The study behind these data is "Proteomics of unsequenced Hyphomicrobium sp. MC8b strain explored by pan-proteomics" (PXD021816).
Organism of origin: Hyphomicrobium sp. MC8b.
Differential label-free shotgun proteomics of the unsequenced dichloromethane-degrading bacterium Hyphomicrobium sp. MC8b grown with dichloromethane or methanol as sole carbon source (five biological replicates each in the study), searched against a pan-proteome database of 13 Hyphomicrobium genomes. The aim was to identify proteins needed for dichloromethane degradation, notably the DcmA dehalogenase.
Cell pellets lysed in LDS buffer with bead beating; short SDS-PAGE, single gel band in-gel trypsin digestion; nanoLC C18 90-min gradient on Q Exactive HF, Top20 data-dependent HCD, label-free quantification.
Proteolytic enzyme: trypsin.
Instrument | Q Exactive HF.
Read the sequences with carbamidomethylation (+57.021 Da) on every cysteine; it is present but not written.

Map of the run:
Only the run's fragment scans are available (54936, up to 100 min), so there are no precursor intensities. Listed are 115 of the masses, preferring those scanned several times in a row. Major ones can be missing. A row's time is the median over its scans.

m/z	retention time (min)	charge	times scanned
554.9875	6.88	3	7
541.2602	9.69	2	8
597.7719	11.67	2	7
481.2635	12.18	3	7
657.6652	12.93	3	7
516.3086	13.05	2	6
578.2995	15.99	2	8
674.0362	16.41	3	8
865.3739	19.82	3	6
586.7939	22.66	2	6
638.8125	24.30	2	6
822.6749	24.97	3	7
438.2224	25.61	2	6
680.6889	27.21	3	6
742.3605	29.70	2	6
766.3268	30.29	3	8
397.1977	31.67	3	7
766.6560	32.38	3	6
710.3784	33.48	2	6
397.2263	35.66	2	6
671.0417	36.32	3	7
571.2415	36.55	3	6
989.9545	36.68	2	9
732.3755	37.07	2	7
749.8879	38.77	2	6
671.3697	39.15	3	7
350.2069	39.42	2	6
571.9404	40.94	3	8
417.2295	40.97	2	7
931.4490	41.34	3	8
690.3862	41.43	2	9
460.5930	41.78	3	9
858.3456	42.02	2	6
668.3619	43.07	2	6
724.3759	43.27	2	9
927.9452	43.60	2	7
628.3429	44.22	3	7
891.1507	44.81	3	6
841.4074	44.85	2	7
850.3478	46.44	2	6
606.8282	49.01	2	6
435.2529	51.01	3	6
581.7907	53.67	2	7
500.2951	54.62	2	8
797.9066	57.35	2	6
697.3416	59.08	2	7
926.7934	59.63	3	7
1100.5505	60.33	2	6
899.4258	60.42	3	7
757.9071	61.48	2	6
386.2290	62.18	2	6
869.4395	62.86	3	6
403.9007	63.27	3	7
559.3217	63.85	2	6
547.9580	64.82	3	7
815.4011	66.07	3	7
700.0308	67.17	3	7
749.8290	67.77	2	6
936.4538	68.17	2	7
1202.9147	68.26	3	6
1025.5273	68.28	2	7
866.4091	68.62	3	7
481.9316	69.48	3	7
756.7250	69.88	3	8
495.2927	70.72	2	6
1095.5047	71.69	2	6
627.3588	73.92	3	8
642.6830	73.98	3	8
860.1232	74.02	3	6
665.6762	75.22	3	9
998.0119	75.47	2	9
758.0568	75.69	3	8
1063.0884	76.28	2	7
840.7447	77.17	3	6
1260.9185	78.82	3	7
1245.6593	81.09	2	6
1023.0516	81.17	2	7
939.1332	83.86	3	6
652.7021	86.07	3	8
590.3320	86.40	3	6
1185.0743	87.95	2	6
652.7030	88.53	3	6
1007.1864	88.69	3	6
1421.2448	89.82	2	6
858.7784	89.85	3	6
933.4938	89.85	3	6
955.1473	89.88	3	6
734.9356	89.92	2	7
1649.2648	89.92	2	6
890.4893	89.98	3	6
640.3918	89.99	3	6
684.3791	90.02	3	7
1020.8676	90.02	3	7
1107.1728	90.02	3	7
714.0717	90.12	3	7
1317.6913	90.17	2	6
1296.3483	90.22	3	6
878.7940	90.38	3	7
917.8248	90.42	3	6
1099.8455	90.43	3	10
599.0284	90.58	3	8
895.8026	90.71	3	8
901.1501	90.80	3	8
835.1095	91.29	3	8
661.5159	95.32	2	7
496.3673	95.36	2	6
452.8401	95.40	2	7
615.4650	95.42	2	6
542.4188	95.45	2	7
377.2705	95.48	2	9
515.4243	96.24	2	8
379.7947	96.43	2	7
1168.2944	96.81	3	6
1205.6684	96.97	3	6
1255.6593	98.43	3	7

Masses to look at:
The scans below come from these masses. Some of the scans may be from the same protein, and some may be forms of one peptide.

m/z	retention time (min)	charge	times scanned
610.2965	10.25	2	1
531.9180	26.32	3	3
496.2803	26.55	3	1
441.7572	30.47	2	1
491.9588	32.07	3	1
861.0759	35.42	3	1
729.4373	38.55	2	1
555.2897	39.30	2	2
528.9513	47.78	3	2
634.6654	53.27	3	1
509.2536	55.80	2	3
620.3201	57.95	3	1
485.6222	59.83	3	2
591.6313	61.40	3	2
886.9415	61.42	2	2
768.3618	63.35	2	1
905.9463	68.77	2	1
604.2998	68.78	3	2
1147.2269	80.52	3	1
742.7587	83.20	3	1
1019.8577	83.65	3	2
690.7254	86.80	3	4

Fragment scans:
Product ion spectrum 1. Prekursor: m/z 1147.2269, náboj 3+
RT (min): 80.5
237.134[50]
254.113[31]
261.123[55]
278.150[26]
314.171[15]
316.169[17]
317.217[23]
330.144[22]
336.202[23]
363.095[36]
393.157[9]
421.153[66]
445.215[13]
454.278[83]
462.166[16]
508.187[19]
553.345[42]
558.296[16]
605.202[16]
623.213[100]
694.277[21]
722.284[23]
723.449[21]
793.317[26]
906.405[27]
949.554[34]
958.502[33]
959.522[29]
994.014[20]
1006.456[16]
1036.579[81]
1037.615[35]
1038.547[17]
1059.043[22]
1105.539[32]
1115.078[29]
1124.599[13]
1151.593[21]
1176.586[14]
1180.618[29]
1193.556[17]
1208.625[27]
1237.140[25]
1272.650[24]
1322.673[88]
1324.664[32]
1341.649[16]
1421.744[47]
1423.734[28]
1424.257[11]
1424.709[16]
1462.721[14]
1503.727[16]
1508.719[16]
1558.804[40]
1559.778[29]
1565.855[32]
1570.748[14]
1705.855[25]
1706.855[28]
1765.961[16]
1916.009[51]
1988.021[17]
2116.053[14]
Sequences that fit: {"SSPYCSDVALMIEAPIFHVNGDSPEAVVHVAK": "almost certain, 99%"}
Source protein: 2-oxoglutarate dehydrogenase E1 component (SAMN04488557_3219, A0A1I7NSH7, Hyphomicrobium facile)
Ion assignments: [(237.134, "int HV"), (254.113, "b3-H2O"), (261.123, "int PY"), (314.171, "int IEA"), (316.169, "int ALM"), (317.217, "y3"), (336.202, "int VVH"), (363.095, "int CSD"), (421.153, "int PYC"), (454.278, "y4"), (462.166, "int CSDV"), (508.187, "int SPYC"), (553.345, "y5"), (623.213, "int PYCSD"), (722.284, "int PYCSDV"), (723.449, "y7"), (949.554, "y9"), (958.502, "y18 2+"), (994.014, "y19 2+"), (1036.579, "y10"), (1115.078, "y21 2+"), (1151.593, "y11"), (1180.618, "y22 2+"), (1193.556, "b22-H2O 2+"), (1208.625, "y12"), (1237.140, "y23 2+"), (1272.650, "y24 2+"), (1322.673, "y13"), (1421.744, "y14"), (1558.804, "y15"), (1705.855, "y16"), (1706.855, "y16 isotope"), (1916.009, "y18"), (2116.053, "y20")]

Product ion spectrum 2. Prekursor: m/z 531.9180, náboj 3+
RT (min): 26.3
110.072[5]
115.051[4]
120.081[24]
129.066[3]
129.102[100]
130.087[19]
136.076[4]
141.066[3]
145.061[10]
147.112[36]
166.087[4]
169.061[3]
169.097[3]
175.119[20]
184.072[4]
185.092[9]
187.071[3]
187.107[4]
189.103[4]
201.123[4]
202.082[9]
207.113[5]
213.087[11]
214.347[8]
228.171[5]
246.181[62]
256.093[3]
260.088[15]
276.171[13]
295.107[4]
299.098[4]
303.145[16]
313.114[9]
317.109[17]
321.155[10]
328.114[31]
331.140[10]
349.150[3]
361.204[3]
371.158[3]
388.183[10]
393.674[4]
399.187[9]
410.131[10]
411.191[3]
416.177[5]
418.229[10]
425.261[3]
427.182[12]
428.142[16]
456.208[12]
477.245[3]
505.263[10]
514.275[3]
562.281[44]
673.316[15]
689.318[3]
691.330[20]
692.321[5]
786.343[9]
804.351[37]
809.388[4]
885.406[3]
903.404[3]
Sequences that fit: {"GGSFKPDDVEGSGDVK": "almost certain, 99%"}
Source protein: 2-oxoglutarate dehydrogenase E1 component (SAMN04488557_3219, A0A1I7NSH7, Hyphomicrobium facile)
Ion assignments: [(115.051, "b2"), (120.081, "imm F"), (129.102, "y1-H2O"), (130.087, "y1-NH3"), (145.061, "int GS"), (147.112, "y1"), (169.061, "int EG-H2O"), (184.072, "b3-H2O"), (185.092, "int PD-CO"), (187.071, "int EG"), (202.082, "b3"), (213.087, "int PD"), (228.171, "y2-H2O"), (246.181, "y2"), (260.088, "int SGD"), (276.171, "int FK"), (317.109, "int GSGD"), (321.155, "a4"), (328.114, "int PDD"), (331.140, "b4-H2O"), (349.150, "b4"), (361.204, "y3"), (393.674, "b8-H2O 2+"), (418.229, "y4"), (427.182, "int PDDV"), (456.208, "int KPDD"), (477.245, "b5"), (505.263, "y5"), (562.281, "y6"), (673.316, "y7-H2O"), (689.318, "b7"), (691.330, "y7"), (786.343, "b8-H2O"), (804.351, "b8"), (885.406, "b9-H2O")]

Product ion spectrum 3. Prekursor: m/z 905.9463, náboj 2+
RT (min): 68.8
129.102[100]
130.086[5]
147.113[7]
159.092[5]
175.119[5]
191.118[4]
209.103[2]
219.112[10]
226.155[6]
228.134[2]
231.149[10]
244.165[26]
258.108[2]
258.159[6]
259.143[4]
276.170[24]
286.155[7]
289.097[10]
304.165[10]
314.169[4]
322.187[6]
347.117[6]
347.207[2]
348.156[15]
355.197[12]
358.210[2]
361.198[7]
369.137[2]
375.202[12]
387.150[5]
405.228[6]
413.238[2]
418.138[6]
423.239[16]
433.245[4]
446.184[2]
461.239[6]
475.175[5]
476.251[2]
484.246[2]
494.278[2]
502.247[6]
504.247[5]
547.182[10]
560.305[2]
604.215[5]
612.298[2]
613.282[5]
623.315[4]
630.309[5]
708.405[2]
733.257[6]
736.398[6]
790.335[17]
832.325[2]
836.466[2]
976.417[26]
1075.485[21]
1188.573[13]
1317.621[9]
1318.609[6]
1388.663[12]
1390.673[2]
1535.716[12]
Sequences that fit: {"FKFAEIVWCQEEPK": "almost certain, 99%"}
Source protein: 2-oxoglutarate dehydrogenase E1 component (SAMN04488557_3219, A0A1I7NSH7, Hyphomicrobium facile)
Ion assignments: [(129.102, "y1-H2O"), (130.086, "y1-NH3"), (147.113, "y1"), (159.092, "imm W"), (191.118, "int FA-CO"), (219.112, "int FA"), (226.155, "y2-H2O"), (244.165, "y2"), (258.108, "int QE"), (258.159, "b2-H2O"), (259.143, "b2-NH3"), (276.170, "b2"), (286.155, "int VW"), (289.097, "int CQ"), (314.169, "int AEI"), (347.117, "int WC"), (347.207, "int KFA"), (348.156, "int FAE"), (355.197, "y3-H2O"), (369.137, "int QEE-H2O"), (387.150, "int QEE"), (405.228, "b3-H2O"), (413.238, "int AEIV"), (418.138, "int CQE"), (423.239, "b3"), (446.184, "int VWC"), (461.239, "int FAEI"), (475.175, "int WCQ"), (476.251, "int KFAE"), (484.246, "y4-H2O"), (494.278, "b4"), (502.247, "y4"), (547.182, "int CQEE"), (604.215, "int WCQE"), (612.298, "y5-H2O"), (613.282, "y5-NH3"), (623.315, "b5"), (630.309, "y5"), (708.405, "a6"), (736.398, "b6"), (790.335, "y6"), (976.417, "y7"), (1075.485, "y8"), (1188.573, "y9"), (1317.621, "y10"), (1388.663, "y11"), (1535.716, "y12")]

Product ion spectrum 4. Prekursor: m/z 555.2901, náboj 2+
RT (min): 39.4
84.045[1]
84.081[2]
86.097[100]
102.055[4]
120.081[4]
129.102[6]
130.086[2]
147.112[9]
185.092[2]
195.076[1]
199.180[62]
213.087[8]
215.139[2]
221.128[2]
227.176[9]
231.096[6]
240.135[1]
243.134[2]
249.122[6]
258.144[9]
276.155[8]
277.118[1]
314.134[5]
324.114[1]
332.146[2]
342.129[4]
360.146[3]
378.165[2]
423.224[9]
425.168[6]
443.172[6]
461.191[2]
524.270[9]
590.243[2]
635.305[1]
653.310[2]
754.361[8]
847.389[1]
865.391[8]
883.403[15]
Sequences that fit: {"LIETETFEK": "almost certain, 99%"}
Source protein: 2-oxoglutarate dehydrogenase E1 component (SAMN04488557_3219, A0A1I7NSH7, Hyphomicrobium facile)
Ion assignments: [(84.045, "imm E-H2O"), (84.081, "imm K-NH3"), (86.097, "imm L/I"), (102.055, "imm E"), (120.081, "imm F"), (129.102, "y1-H2O"), (130.086, "y1-NH3"), (147.112, "y1"), (199.180, "a2"), (213.087, "int ET-H2O"), (215.139, "int IE-CO"), (221.128, "int TF-CO"), (227.176, "b2"), (231.096, "int ET"), (243.134, "int IE"), (249.122, "int TF"), (258.144, "y2-H2O"), (276.155, "y2"), (277.118, "int FE"), (314.134, "int TET-H2O"), (332.146, "int TET"), (378.165, "int ETF"), (423.224, "y3"), (524.270, "y4"), (635.305, "y5-H2O"), (653.310, "y5"), (754.361, "y6"), (865.391, "y7-H2O"), (883.403, "y7")]

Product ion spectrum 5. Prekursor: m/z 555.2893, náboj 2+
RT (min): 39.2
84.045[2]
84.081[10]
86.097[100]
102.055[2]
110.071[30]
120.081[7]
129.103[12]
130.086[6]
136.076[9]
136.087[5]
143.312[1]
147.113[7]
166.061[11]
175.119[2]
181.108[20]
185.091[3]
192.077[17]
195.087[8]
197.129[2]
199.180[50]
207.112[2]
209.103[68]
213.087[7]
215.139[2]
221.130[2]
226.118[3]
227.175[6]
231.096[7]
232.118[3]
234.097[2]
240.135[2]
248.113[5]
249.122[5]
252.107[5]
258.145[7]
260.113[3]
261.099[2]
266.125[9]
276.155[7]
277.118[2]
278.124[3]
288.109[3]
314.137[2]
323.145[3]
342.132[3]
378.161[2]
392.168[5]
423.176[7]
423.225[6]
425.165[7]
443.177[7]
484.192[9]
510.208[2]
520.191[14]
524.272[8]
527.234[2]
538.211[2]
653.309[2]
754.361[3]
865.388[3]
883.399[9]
Same precursor as scan 4 and at about the same time. The peaks in common include scan 4's b2, y1, y2, y3, y4, y5, y6 and y7.
Sequences that fit: {"LIETETFEK": "almost certain, 99%"}
Source protein: 2-oxoglutarate dehydrogenase E1 component (SAMN04488557_3219, A0A1I7NSH7, Hyphomicrobium facile)
Ion assignments: [(84.045, "imm E-H2O"), (84.081, "imm K-NH3"), (86.097, "imm L/I"), (102.055, "imm E"), (120.081, "imm F"), (129.103, "y1-H2O"), (130.086, "y1-NH3"), (147.113, "y1"), (199.180, "a2"), (227.175, "b2"), (258.145, "y2-H2O"), (276.155, "y2"), (423.225, "y3"), (524.272, "y4"), (653.309, "y5"), (754.361, "y6"), (865.388, "y7-H2O"), (883.399, "y7")]

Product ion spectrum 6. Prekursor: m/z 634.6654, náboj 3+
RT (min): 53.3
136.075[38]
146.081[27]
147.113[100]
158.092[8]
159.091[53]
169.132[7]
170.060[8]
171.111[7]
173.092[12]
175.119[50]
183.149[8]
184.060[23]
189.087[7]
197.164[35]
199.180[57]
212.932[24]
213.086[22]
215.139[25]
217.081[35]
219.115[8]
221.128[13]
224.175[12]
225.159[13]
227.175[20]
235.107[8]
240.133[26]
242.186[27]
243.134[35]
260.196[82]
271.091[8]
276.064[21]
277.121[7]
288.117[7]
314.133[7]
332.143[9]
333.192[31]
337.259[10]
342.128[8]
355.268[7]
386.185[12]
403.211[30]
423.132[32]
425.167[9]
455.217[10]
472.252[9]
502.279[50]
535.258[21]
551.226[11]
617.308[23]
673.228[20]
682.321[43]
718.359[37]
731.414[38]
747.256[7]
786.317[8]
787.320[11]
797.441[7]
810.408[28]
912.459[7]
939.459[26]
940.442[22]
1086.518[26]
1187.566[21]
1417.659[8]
Sequences that fit: {"KLIETETFEKFCDLK with an M+1 precursor": "almost certain, 99%"}
Source protein: 2-oxoglutarate dehydrogenase E1 component (SAMN04488557_3219, A0A1I7NSH7, Hyphomicrobium facile)
Ion assignments: [(147.113, "y1"), (169.132, "b3-H2O 2+"), (224.175, "b2-H2O"), (225.159, "b2-NH3"), (242.186, "b2"), (260.196, "y2"), (314.133, "int TET-H2O"), (332.143, "int TET"), (337.259, "b3-H2O"), (355.268, "b3"), (423.132, "int FCD"), (535.258, "y4"), (551.226, "int KFCD"), (682.321, "y5"), (797.441, "b7-H2O"), (810.408, "y6"), (939.459, "y7"), (1086.518, "y8"), (1187.566, "y9"), (1417.659, "y11")]

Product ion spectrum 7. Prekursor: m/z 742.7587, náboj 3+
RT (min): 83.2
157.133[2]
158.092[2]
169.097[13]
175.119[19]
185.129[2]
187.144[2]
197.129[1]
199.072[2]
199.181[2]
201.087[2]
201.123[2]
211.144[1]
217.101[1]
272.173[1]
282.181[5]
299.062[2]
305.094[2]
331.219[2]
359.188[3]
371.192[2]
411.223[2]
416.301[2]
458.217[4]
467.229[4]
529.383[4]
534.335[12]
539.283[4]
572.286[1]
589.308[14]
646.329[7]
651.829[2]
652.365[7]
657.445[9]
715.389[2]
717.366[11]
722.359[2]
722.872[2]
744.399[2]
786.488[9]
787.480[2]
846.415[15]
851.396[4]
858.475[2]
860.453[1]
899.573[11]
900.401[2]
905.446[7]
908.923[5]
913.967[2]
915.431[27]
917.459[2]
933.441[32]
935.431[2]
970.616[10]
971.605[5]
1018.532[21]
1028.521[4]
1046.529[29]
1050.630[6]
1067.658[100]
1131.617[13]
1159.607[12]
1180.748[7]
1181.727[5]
Sequences that fit: {"RFGLDGAESIIPALEQIIKR": "almost certain, 99%"}
Source protein: 2-oxoglutarate dehydrogenase E1 component (SAMN04488557_3219, A0A1I7NSH7, Hyphomicrobium facile)
Ion assignments: [(157.133, "int AL-CO"), (158.092, "y1-NH3"), (169.097, "int PA"), (175.119, "y1"), (185.129, "int AL"), (201.087, "int AE"), (201.123, "int SI"), (211.144, "int IP"), (282.181, "int IPA"), (359.188, "b7 2+"), (371.192, "int LEQ"), (411.223, "int PALE"), (416.301, "y3"), (458.217, "b9-H2O 2+"), (467.229, "b9 2+"), (529.383, "y4"), (534.335, "y9 2+"), (539.283, "int PALEQ"), (572.286, "b5-NH3"), (589.308, "b5"), (646.329, "b6"), (652.365, "int PALEQI"), (657.445, "y5"), (717.366, "b7"), (786.488, "y6"), (846.415, "b8"), (899.573, "y7"), (905.446, "a9"), (915.431, "b9-H2O"), (933.441, "b9"), (970.616, "y8"), (1018.532, "a10"), (1028.521, "b10-H2O"), (1046.529, "b10"), (1050.630, "y9-NH3"), (1067.658, "y9"), (1131.617, "a11"), (1159.607, "b11"), (1180.748, "y10")]

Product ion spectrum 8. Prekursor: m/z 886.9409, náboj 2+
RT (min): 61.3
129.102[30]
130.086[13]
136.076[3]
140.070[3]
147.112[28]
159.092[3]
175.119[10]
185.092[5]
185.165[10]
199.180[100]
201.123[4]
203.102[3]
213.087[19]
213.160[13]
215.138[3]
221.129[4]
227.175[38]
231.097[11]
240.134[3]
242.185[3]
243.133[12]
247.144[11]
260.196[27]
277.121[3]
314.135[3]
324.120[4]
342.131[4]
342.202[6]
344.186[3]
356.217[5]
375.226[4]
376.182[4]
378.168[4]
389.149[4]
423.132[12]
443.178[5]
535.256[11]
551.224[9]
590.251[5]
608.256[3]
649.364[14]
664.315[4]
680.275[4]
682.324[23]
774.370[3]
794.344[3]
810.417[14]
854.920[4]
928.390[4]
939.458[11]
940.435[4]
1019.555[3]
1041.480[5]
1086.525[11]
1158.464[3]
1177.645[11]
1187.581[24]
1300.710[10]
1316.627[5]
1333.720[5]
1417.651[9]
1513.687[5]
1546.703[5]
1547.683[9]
Compared with scan 4, this peptide measures about 663.30 Da heavier. Recurring here: scan 4's b2 and y1. Shifted by that mass: scan 4's y2 to 939.458 (y7 here), y3 to 1086.525 (y8 here), y4 to 1187.581 (y9 here), y5 to 1316.627 (y10 here), y6 to 1417.651 (y11 here).
Sequences that fit: {"LIETETFEKFCDLK": "almost certain, 99%"}
Source protein: 2-oxoglutarate dehydrogenase E1 component (SAMN04488557_3219, A0A1I7NSH7, Hyphomicrobium facile)
Ion assignments: [(129.102, "y1-H2O"), (130.086, "y1-NH3"), (147.112, "y1"), (199.180, "a2"), (203.102, "int ET-CO"), (213.087, "int ET-H2O"), (215.138, "int IE-CO"), (227.175, "b2"), (231.097, "int ET"), (242.185, "y2-H2O"), (243.133, "int IE"), (260.196, "y2"), (356.217, "b3"), (375.226, "y3"), (378.168, "int ETF"), (389.149, "int CDL"), (423.132, "int FCD"), (535.256, "y4"), (551.224, "int KFCD"), (664.315, "y5-H2O"), (682.324, "y5"), (810.417, "y6"), (939.458, "y7"), (1086.525, "y8"), (1187.581, "y9"), (1316.627, "y10"), (1417.651, "y11"), (1513.687, "b12"), (1546.703, "y12")]

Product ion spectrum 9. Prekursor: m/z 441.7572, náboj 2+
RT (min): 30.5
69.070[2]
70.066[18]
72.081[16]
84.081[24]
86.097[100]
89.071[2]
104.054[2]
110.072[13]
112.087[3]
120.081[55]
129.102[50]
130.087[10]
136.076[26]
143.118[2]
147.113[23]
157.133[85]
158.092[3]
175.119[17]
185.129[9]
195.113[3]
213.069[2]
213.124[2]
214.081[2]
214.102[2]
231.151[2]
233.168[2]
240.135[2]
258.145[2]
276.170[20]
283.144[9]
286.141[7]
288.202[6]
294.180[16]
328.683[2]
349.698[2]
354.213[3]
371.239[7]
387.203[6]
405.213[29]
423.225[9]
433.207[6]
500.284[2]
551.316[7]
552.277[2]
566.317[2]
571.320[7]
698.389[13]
Sequences that fit: {"AIFKEFK": "highly likely, 90%"}
Source protein: 2-oxoglutarate dehydrogenase E1 component (SAMN04488557_3219, A0A1I7NSH7, Hyphomicrobium facile)
Ion assignments: [(84.081, "imm K-NH3"), (86.097, "imm L/I"), (120.081, "imm F"), (129.102, "y1-H2O"), (130.087, "y1-NH3"), (147.113, "y1"), (157.133, "a2"), (185.129, "b2"), (240.135, "int KE-H2O"), (258.145, "int KE"), (276.170, "y2-H2O"), (294.180, "y2"), (349.698, "y5 2+"), (405.213, "y3-H2O"), (423.225, "y3"), (551.316, "y4"), (571.320, "b5-H2O"), (698.389, "y5")]

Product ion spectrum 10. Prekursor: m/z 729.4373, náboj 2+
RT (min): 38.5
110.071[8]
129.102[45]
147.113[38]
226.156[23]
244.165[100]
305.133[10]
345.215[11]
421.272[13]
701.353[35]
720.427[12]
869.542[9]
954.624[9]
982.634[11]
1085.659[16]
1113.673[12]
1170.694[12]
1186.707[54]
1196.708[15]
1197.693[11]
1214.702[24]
Sequences that fit: {"NFRKPLILMTPK": "highly likely, 90%"}
Source protein: 2-oxoglutarate dehydrogenase E1 component (SAMN04488557_3219, A0A1I7NSH7, Hyphomicrobium facile)
Ion assignments: [(129.102, "y1-H2O"), (147.113, "y1"), (226.156, "y2-H2O"), (244.165, "y2"), (345.215, "y3"), (720.427, "prec-H2O 2+"), (869.542, "b7"), (954.624, "a8"), (982.634, "b8"), (1113.673, "b9"), (1196.708, "b10-H2O"), (1197.693, "b10-NH3"), (1214.702, "b10")]

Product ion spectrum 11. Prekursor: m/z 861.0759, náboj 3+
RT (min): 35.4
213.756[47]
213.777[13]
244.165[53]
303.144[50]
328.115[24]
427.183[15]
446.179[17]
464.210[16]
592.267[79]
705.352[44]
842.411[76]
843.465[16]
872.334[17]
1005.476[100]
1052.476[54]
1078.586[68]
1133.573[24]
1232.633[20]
Sequences that fit: {"GGSFKPDDVEGSGDVKYHLGASSDR with an M+1 precursor": "highly likely, 90%"}
Source protein: 2-oxoglutarate dehydrogenase E1 component (SAMN04488557_3219, A0A1I7NSH7, Hyphomicrobium facile)
Ion assignments: [(328.115, "int PDD"), (427.183, "int PDDV"), (464.210, "y4"), (592.267, "y6"), (705.352, "y7"), (842.411, "y8"), (1005.476, "y9"), (1052.476, "y20 2+"), (1133.573, "y10"), (1232.633, "y11")]

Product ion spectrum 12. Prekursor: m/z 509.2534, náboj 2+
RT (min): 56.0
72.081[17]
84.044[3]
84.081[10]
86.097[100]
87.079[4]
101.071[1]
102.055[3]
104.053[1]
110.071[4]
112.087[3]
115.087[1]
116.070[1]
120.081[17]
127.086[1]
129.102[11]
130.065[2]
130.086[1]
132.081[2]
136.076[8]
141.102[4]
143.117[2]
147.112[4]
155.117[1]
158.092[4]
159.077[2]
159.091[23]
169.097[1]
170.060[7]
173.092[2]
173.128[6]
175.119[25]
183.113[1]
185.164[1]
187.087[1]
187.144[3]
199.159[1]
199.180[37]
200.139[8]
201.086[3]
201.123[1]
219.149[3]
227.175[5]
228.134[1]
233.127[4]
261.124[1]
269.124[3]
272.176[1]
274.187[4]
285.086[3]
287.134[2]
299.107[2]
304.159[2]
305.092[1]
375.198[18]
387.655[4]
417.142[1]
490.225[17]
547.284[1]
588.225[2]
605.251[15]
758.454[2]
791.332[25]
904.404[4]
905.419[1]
Sequences that fit: {"LLWDDAER": "almost certain, 99%"}
Source protein: 2-oxoglutarate dehydrogenase E1 component (SAMN04488557_3219, A0A1I7NSH7, Hyphomicrobium facile)
Ion assignments: [(84.044, "imm E-H2O"), (86.097, "imm L/I"), (102.055, "imm E"), (112.087, "imm R-NH3"), (158.092, "y1-NH3"), (159.091, "imm W"), (173.092, "int AE-CO"), (175.119, "y1"), (199.180, "a2"), (201.086, "int AE"), (227.175, "b2"), (287.134, "y2-NH3"), (304.159, "y2"), (375.198, "y3"), (387.655, "y6-NH3 2+"), (417.142, "int WDD"), (490.225, "y4"), (588.225, "y5-NH3"), (605.251, "y5"), (791.332, "y6")]

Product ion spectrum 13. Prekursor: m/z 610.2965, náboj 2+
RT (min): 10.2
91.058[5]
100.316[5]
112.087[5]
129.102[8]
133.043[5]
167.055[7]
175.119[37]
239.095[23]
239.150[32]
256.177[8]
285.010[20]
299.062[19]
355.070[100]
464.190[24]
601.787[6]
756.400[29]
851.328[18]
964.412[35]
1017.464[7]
Sequences that fit: {"VRLSGQDCER": "highly likely, 90%"}
Source protein: 2-oxoglutarate dehydrogenase E1 component (SAMN04488557_3219, A0A1I7NSH7, Hyphomicrobium facile)
Ion assignments: [(112.087, "imm R-NH3"), (133.043, "imm C(cam)"), (175.119, "y1"), (239.150, "b2-NH3"), (256.177, "b2"), (464.190, "y3"), (601.787, "prec-NH3 2+"), (756.400, "b7"), (851.328, "y7"), (964.412, "y8")]

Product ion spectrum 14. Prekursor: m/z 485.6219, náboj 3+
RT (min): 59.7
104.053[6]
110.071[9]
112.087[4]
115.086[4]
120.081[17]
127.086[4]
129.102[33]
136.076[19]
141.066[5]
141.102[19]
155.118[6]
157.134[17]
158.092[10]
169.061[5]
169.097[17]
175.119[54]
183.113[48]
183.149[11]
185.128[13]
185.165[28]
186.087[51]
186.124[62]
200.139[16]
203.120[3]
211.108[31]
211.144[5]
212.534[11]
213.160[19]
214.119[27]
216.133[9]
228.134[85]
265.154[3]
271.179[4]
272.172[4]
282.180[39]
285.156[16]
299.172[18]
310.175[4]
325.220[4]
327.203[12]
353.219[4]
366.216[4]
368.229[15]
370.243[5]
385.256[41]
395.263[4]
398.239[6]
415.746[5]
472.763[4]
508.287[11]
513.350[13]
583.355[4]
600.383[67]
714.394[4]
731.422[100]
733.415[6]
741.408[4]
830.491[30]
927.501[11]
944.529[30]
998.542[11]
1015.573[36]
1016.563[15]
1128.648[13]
Sequences that fit: {"LNVLANVMSKPLR": "almost certain, 99%"}
Source protein: 2-oxoglutarate dehydrogenase E1 component (SAMN04488557_3219, A0A1I7NSH7, Hyphomicrobium facile)
Ion assignments: [(104.053, "imm M"), (112.087, "imm R-NH3"), (157.134, "int LA-CO"), (158.092, "y1-NH3"), (175.119, "y1"), (183.149, "int PL-CO"), (185.128, "int LA"), (185.165, "int VL-CO"), (186.087, "int AN"), (186.124, "int NV-CO"), (200.139, "a2"), (211.108, "b2-NH3"), (211.144, "int PL"), (213.160, "int VL"), (214.119, "int NV"), (216.133, "int SK"), (228.134, "b2"), (271.179, "y2-NH3"), (285.156, "int ANV"), (299.172, "int LAN"), (310.175, "b3-NH3"), (327.203, "b3"), (366.216, "y6 2+"), (368.229, "y3-NH3"), (385.256, "y3"), (398.239, "int NVLA"), (415.746, "y7 2+"), (508.287, "y9 2+"), (513.350, "y4"), (583.355, "y5-NH3"), (600.383, "y5"), (714.394, "y6-NH3"), (731.422, "y6"), (830.491, "y7"), (927.501, "y8-NH3"), (944.529, "y8"), (998.542, "y9-NH3"), (1015.573, "y9"), (1128.648, "y10")]

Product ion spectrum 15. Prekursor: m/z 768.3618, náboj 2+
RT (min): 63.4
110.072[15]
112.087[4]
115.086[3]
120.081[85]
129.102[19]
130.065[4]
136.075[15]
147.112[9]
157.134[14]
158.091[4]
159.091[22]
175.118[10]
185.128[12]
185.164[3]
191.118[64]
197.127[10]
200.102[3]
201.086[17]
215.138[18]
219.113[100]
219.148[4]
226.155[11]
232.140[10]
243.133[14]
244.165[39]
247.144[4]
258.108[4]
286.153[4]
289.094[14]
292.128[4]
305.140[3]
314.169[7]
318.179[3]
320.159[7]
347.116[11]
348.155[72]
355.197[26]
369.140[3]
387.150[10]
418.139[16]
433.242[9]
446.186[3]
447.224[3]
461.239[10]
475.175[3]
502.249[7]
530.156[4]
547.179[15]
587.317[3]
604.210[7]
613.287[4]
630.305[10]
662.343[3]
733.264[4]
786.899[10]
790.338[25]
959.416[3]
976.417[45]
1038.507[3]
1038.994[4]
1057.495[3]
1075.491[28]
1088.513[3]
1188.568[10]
Compared with scan 3, the neutral mass is about 275.17 Da lighter. Shared peaks include scan 3's y1, y2, y4, y5, y6, y7, y8 and y9. Moved by the same mass: scan 3's b4 to 219.113 (b2 here), b5 to 348.155 (b3 here), b6 to 461.239 (b4 here).
Sequences that fit: {"FAEIVWCQEEPK": "almost certain, 99%"}
Source protein: 2-oxoglutarate dehydrogenase E1 component (SAMN04488557_3219, A0A1I7NSH7, Hyphomicrobium facile)
Ion assignments: [(120.081, "imm F"), (129.102, "y1-H2O"), (147.112, "y1"), (159.091, "imm W"), (191.118, "a2"), (201.086, "int AE"), (215.138, "int EI-CO"), (219.113, "b2"), (226.155, "y2-H2O"), (243.133, "int EI"), (244.165, "y2"), (258.108, "int QE"), (286.153, "int VW"), (289.094, "int CQ"), (314.169, "int AEI"), (320.159, "a3"), (347.116, "int WC"), (348.155, "b3"), (355.197, "y3-H2O"), (369.140, "int QEE-H2O"), (387.150, "int QEE"), (418.139, "int CQE"), (433.242, "a4"), (446.186, "int VWC"), (461.239, "b4"), (475.175, "int WCQ"), (502.249, "y4"), (547.179, "int CQEE"), (613.287, "y5-NH3"), (630.305, "y5"), (790.338, "y6"), (976.417, "y7"), (1075.491, "y8"), (1188.568, "y9")]

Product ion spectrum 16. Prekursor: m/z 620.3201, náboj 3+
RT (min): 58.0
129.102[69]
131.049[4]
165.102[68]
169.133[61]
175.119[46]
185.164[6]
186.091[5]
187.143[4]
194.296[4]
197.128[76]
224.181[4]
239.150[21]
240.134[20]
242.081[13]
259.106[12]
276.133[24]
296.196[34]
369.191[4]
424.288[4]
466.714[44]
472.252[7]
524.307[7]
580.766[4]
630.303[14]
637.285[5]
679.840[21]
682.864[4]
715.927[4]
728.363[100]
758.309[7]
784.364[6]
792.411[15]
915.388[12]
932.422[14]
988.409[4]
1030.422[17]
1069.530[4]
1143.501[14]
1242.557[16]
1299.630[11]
Sequences that fit: {"FQKPVVIDMFCYRR": "almost certain, 99%"}
Source protein: 2-oxoglutarate dehydrogenase E1 component (SAMN04488557_3219, A0A1I7NSH7, Hyphomicrobium facile)
Ion assignments: [(169.133, "int PV-CO"), (175.119, "y1"), (197.128, "int PV"), (259.106, "b2-NH3"), (276.133, "b2"), (296.196, "int PVV"), (424.288, "int KPVV"), (466.714, "y6 2+"), (524.307, "int PVVID"), (580.766, "y8 2+"), (630.303, "y9 2+"), (637.285, "y4-NH3"), (679.840, "y10 2+"), (728.363, "y11 2+"), (792.411, "y12 2+"), (915.388, "y6-NH3"), (932.422, "y6"), (1030.422, "y7-NH3"), (1143.501, "y8-NH3")]

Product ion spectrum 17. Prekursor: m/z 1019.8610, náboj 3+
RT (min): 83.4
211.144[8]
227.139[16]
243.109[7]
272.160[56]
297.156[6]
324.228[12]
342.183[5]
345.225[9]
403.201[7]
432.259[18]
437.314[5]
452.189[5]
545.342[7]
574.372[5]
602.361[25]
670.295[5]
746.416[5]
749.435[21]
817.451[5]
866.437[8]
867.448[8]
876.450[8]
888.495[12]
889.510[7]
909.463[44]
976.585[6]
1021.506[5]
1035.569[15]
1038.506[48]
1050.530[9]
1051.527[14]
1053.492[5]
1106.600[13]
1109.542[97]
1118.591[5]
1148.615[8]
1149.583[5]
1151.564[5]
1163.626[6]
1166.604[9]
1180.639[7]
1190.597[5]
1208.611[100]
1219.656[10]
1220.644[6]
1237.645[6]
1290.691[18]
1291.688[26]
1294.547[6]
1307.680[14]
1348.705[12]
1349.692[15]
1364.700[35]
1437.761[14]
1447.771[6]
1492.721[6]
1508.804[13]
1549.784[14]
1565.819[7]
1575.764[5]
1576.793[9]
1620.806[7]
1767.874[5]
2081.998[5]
Sequences that fit: {"RVM[+15.9949]PLLIHGDAAFAGQGVVAECFGLSGLR": "more likely than not, 75%", "RVMPLLIH[+15.9949]GDAAFAGQGVVAECFGLSGLR": "less likely, 15%", "RVMP[+15.9949]LLIHGDAAFAGQGVVAECFGLSGLR": "less likely, 10%"}
Too few site-determining ions to place the modification firmly.
Source protein: 2-oxoglutarate dehydrogenase E1 component (SAMN04488557_3219, A0A1I7NSH7, Hyphomicrobium facile)
Ion assignments under the best match: [(211.144, "int PL"), (243.109, "int GQG"), (324.228, "int PLL"), (345.225, "y3"), (432.259, "y4"), (437.314, "int PLLI"), (545.342, "y5"), (574.372, "int PLLIH"), (602.361, "y6"), (749.435, "y7"), (867.448, "b17-NH3 2+"), (909.463, "y8"), (976.585, "b8"), (1038.506, "y9"), (1109.542, "y10"), (1148.615, "b10"), (1190.597, "y11-H2O"), (1208.611, "y11"), (1219.656, "b11"), (1290.691, "b12"), (1291.688, "b12 isotope"), (1307.680, "y12"), (1364.700, "y13"), (1437.761, "b13"), (1508.804, "b14"), (1549.784, "y15"), (1565.819, "b15"), (1620.806, "y16"), (1767.874, "y17"), (2081.998, "y21")]

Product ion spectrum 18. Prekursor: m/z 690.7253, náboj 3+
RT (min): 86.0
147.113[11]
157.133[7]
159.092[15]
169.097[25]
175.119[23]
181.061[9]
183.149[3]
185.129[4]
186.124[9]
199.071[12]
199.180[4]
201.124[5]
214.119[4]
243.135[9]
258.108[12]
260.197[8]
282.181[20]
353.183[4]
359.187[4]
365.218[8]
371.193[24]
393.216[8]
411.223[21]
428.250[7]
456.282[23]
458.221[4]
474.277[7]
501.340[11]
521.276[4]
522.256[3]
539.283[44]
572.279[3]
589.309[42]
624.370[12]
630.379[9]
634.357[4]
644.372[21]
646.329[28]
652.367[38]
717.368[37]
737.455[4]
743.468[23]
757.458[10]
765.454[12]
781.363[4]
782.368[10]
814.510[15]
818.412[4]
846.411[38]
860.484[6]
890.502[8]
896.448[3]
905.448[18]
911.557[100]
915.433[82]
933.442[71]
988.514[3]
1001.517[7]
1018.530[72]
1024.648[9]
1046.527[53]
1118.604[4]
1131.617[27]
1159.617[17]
Compared with scan 7, the neutral mass is about 156.10 Da lighter. Shared peaks include that scan's b5, b6, b7, b7 2+, b8, b9, b10 and b11. Shifted by that mass: that scan's y3 to 260.197 (y2 here), y5 to 501.340 (y4 here), y6 to 630.379 (y5 here), y7 to 743.468 (y6 here), y8 to 814.510 (y7 here).
Sequences that fit: {"RFGLDGAESIIPALEQIIK": "almost certain, 99%"}
Source protein: 2-oxoglutarate dehydrogenase E1 component (SAMN04488557_3219, A0A1I7NSH7, Hyphomicrobium facile)
Ion assignments: [(147.113, "y1"), (157.133, "int AL-CO"), (169.097, "int PA"), (185.129, "int AL"), (201.124, "int SI"), (243.135, "int LE"), (258.108, "int EQ"), (260.197, "y2"), (282.181, "int IPA"), (353.183, "int LEQ-H2O"), (359.187, "b7 2+"), (371.193, "int LEQ"), (411.223, "int PALE"), (456.282, "y8 2+"), (458.221, "b9-H2O 2+"), (501.340, "y4"), (539.283, "int PALEQ"), (572.279, "b5-NH3"), (589.309, "b5"), (630.379, "y5"), (646.329, "b6"), (652.367, "int PALEQI"), (717.368, "b7"), (743.468, "y6"), (814.510, "y7"), (818.412, "a8"), (846.411, "b8"), (905.448, "a9"), (911.557, "y8"), (915.433, "b9-H2O"), (933.442, "b9"), (1018.530, "a10"), (1024.648, "y9"), (1046.527, "b10"), (1131.617, "a11"), (1159.617, "b11")]

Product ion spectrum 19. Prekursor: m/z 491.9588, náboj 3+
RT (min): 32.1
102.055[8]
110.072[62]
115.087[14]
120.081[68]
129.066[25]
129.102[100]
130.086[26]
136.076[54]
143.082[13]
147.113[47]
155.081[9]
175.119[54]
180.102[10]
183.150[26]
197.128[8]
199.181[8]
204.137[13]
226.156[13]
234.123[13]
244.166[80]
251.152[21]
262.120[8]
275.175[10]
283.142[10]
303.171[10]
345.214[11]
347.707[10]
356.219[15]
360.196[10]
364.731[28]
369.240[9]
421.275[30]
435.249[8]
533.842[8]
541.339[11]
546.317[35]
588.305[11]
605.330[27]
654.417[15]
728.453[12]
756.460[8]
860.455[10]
Relative to scan 10, this peptide measures about 15.99 Da heavier. Shared peaks include scan 10's y1, y2 and y3.
Sequences that fit: {"NFRKPLILM[+15.9949]TPK": "almost certain, 99%"}
Source protein: 2-oxoglutarate dehydrogenase E1 component (SAMN04488557_3219, A0A1I7NSH7, Hyphomicrobium facile)
Ion assignments: [(120.081, "imm F"), (129.102, "y1-H2O"), (130.086, "y1-NH3"), (147.113, "y1"), (226.156, "y2-H2O"), (234.123, "a2"), (244.166, "y2"), (262.120, "b2"), (303.171, "y5 2+"), (345.214, "y3"), (541.339, "y5-CH4SO"), (546.317, "b4"), (588.305, "y5-NH3"), (605.330, "y5"), (654.417, "y6-CH4SO"), (728.453, "a6"), (756.460, "b6")]

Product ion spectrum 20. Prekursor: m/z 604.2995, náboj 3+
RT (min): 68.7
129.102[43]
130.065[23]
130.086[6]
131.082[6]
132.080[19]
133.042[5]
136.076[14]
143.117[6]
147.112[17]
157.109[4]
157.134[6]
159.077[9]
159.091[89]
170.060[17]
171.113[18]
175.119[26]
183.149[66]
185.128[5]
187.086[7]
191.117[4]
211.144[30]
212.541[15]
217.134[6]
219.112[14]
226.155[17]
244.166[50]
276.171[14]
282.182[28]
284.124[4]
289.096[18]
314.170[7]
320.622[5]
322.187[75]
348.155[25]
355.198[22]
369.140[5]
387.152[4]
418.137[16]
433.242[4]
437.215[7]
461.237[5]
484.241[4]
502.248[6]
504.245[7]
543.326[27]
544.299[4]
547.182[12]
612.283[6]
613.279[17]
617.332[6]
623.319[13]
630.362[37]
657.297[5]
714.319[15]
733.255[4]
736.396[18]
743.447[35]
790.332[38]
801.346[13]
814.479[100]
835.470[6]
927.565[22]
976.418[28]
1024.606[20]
Same neutral mass as scan 3, in a different charge state and at about the same time. The peaks in common include scan 3's b2, b5, b6, y1, y2, y4, y6 and y7.
Sequences that fit: {"FKFAEIVWCQEEPK": "almost certain, 99%"}
Source protein: 2-oxoglutarate dehydrogenase E1 component (SAMN04488557_3219, A0A1I7NSH7, Hyphomicrobium facile)
Ion assignments: [(129.102, "y1-H2O"), (130.086, "y1-NH3"), (133.042, "imm C(cam)"), (147.112, "y1"), (159.091, "imm W"), (226.155, "y2-H2O"), (244.166, "y2"), (276.171, "b2"), (314.170, "int AEI"), (348.155, "int FAE"), (355.198, "y3-H2O"), (369.140, "int QEE-H2O"), (387.152, "int QEE"), (418.137, "int CQE"), (461.237, "int FAEI"), (484.241, "y4-H2O"), (502.248, "y4"), (547.182, "int CQEE"), (613.279, "y5-NH3"), (623.319, "b5"), (736.396, "b6"), (790.332, "y6"), (835.470, "b7"), (976.418, "y7")]

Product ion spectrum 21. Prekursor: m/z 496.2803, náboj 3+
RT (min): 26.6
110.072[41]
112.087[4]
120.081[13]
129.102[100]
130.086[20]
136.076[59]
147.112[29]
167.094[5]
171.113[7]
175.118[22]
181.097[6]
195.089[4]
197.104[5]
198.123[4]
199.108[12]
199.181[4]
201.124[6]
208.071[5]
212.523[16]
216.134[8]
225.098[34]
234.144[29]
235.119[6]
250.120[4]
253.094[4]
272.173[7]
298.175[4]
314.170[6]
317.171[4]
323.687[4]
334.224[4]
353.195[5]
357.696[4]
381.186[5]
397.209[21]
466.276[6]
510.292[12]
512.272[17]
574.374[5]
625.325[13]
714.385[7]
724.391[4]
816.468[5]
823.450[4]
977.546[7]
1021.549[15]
Sequences that fit: {"IKSHPTVVDIYSK": "almost certain, 99%"}
Source protein: 2-oxoglutarate dehydrogenase E1 component (SAMN04488557_3219, A0A1I7NSH7, Hyphomicrobium facile)
Ion assignments: [(110.072, "imm H"), (129.102, "y1-H2O"), (130.086, "y1-NH3"), (136.076, "imm Y"), (147.112, "y1"), (197.104, "int SH-CO"), (199.108, "y3 2+"), (201.124, "int TV"), (216.134, "y2-H2O"), (225.098, "int SH"), (234.144, "y2"), (235.119, "int HP"), (298.175, "int PTV"), (314.170, "int VVD"), (323.687, "b6-H2O 2+"), (353.195, "int KSH"), (397.209, "y3"), (466.276, "b4"), (510.292, "y4"), (512.272, "int PTVVD"), (625.325, "y5"), (724.391, "y6"), (823.450, "y7"), (977.546, "b9"), (1021.549, "y9")]

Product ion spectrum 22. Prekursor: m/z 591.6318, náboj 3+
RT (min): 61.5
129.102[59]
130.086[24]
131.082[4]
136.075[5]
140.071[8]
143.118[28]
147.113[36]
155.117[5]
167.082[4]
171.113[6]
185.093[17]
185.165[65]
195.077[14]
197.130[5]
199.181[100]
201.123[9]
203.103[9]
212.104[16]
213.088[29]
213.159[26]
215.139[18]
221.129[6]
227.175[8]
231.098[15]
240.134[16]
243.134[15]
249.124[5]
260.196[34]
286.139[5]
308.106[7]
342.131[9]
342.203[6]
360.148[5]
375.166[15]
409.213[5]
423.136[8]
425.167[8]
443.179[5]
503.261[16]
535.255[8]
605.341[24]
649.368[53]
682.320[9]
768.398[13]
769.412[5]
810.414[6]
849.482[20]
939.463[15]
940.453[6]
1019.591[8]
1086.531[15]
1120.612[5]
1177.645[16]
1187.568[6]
Same neutral mass as scan 8, at another charge and at about the same time. Shared peaks include that scan's y1, y2, y4, y5, y6, y7, y8 and y9.
Sequences that fit: {"LIETETFEKFCDLK": "almost certain, 99%"}
Source protein: 2-oxoglutarate dehydrogenase E1 component (SAMN04488557_3219, A0A1I7NSH7, Hyphomicrobium facile)
Ion assignments: [(129.102, "y1-H2O"), (130.086, "y1-NH3"), (147.113, "y1"), (199.181, "a2"), (227.175, "b2"), (260.196, "y2"), (423.136, "int FCD"), (535.255, "y4"), (682.320, "y5"), (810.414, "y6"), (939.463, "y7"), (1086.531, "y8"), (1187.568, "y9")]

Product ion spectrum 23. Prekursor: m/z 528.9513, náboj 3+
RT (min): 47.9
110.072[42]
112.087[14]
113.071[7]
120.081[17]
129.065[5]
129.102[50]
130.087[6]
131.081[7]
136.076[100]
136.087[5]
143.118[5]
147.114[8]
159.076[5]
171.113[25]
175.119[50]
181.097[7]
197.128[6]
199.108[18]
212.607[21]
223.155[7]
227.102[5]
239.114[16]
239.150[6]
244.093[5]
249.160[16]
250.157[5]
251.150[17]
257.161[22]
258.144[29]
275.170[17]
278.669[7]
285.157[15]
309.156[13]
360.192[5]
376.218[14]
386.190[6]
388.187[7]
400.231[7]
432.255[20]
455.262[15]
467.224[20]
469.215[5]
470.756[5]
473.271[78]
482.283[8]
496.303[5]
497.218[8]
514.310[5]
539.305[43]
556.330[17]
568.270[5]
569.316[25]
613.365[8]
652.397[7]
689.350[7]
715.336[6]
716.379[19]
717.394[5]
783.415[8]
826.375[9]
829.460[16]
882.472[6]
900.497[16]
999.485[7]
Sequences that fit: {"IGVQFTHITDPTQK": "almost certain, 99%"}
Source protein: 2-oxoglutarate dehydrogenase E1 component (SAMN04488557_3219, A0A1I7NSH7, Hyphomicrobium facile)
Ion assignments: [(110.072, "imm H"), (120.081, "imm F"), (129.102, "y1-H2O"), (130.087, "y1-NH3"), (143.118, "a2"), (147.114, "y1"), (171.113, "b2"), (257.161, "y2-H2O"), (258.144, "y2-NH3"), (275.170, "y2"), (285.157, "int GVQ"), (376.218, "y3"), (455.262, "y4-H2O"), (467.224, "int HITD"), (473.271, "y4"), (689.350, "y6"), (783.415, "b7")]

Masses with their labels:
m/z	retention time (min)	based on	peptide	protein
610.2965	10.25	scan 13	VRLSGQDCER	2-oxoglutarate dehydrogenase E1 component (A0A1I7NSH7)
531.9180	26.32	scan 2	GGSFKPDDVEGSGDVK	2-oxoglutarate dehydrogenase E1 component (A0A1I7NSH7)
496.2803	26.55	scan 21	IKSHPTVVDIYSK	2-oxoglutarate dehydrogenase E1 component (A0A1I7NSH7)
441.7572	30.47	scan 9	AIFKEFK	2-oxoglutarate dehydrogenase E1 component (A0A1I7NSH7)
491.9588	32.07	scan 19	NFRKPLILM[+15.9949]TPK	2-oxoglutarate dehydrogenase E1 component (A0A1I7NSH7)
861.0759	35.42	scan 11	GGSFKPDDVEGSGDVKYHLGASSDR with an M+1 precursor	2-oxoglutarate dehydrogenase E1 component (A0A1I7NSH7)
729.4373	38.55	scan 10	NFRKPLILMTPK	2-oxoglutarate dehydrogenase E1 component (A0A1I7NSH7)
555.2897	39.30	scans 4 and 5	LIETETFEK	2-oxoglutarate dehydrogenase E1 component (A0A1I7NSH7)
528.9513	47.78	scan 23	IGVQFTHITDPTQK	2-oxoglutarate dehydrogenase E1 component (A0A1I7NSH7)
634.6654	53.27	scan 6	KLIETETFEKFCDLK with an M+1 precursor	2-oxoglutarate dehydrogenase E1 component (A0A1I7NSH7)
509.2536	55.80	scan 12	LLWDDAER	2-oxoglutarate dehydrogenase E1 component (A0A1I7NSH7)
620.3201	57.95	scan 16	FQKPVVIDMFCYRR	2-oxoglutarate dehydrogenase E1 component (A0A1I7NSH7)
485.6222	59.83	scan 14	LNVLANVMSKPLR	2-oxoglutarate dehydrogenase E1 component (A0A1I7NSH7)
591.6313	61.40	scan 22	LIETETFEKFCDLK	2-oxoglutarate dehydrogenase E1 component (A0A1I7NSH7)
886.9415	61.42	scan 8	LIETETFEKFCDLK	2-oxoglutarate dehydrogenase E1 component (A0A1I7NSH7)
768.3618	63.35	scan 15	FAEIVWCQEEPK	2-oxoglutarate dehydrogenase E1 component (A0A1I7NSH7)
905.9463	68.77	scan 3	FKFAEIVWCQEEPK	2-oxoglutarate dehydrogenase E1 component (A0A1I7NSH7)
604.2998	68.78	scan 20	FKFAEIVWCQEEPK	2-oxoglutarate dehydrogenase E1 component (A0A1I7NSH7)
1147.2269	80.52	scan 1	SSPYCSDVALMIEAPIFHVNGDSPEAVVHVAK	2-oxoglutarate dehydrogenase E1 component (A0A1I7NSH7)
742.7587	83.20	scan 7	RFGLDGAESIIPALEQIIKR	2-oxoglutarate dehydrogenase E1 component (A0A1I7NSH7)
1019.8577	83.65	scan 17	RVM[+15.9949]PLLIHGDAAFAGQGVVAECFGLSGLR (site uncertain)	2-oxoglutarate dehydrogenase E1 component (A0A1I7NSH7)
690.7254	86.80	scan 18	RFGLDGAESIIPALEQIIK	2-oxoglutarate dehydrogenase E1 component (A0A1I7NSH7)

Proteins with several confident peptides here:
- Scans 1, 2, 3, 4, 5, 6, 7, 8, 9, 10, 11, 12, 13, 14, 15, 16, 17, 18, 19, 20, 21, 22 and 23: 19 peptides of 2-oxoglutarate dehydrogenase E1 component (SAMN04488557_3219, A0A1I7NSH7, Hyphomicrobium facile). These scans cover residues 202-215, 242-256, 262-281, 300-344, 389-417, 444-475, 484-497, 517-529, 654-663, 811-822, 846-853 and 915-928 of its 987 residues.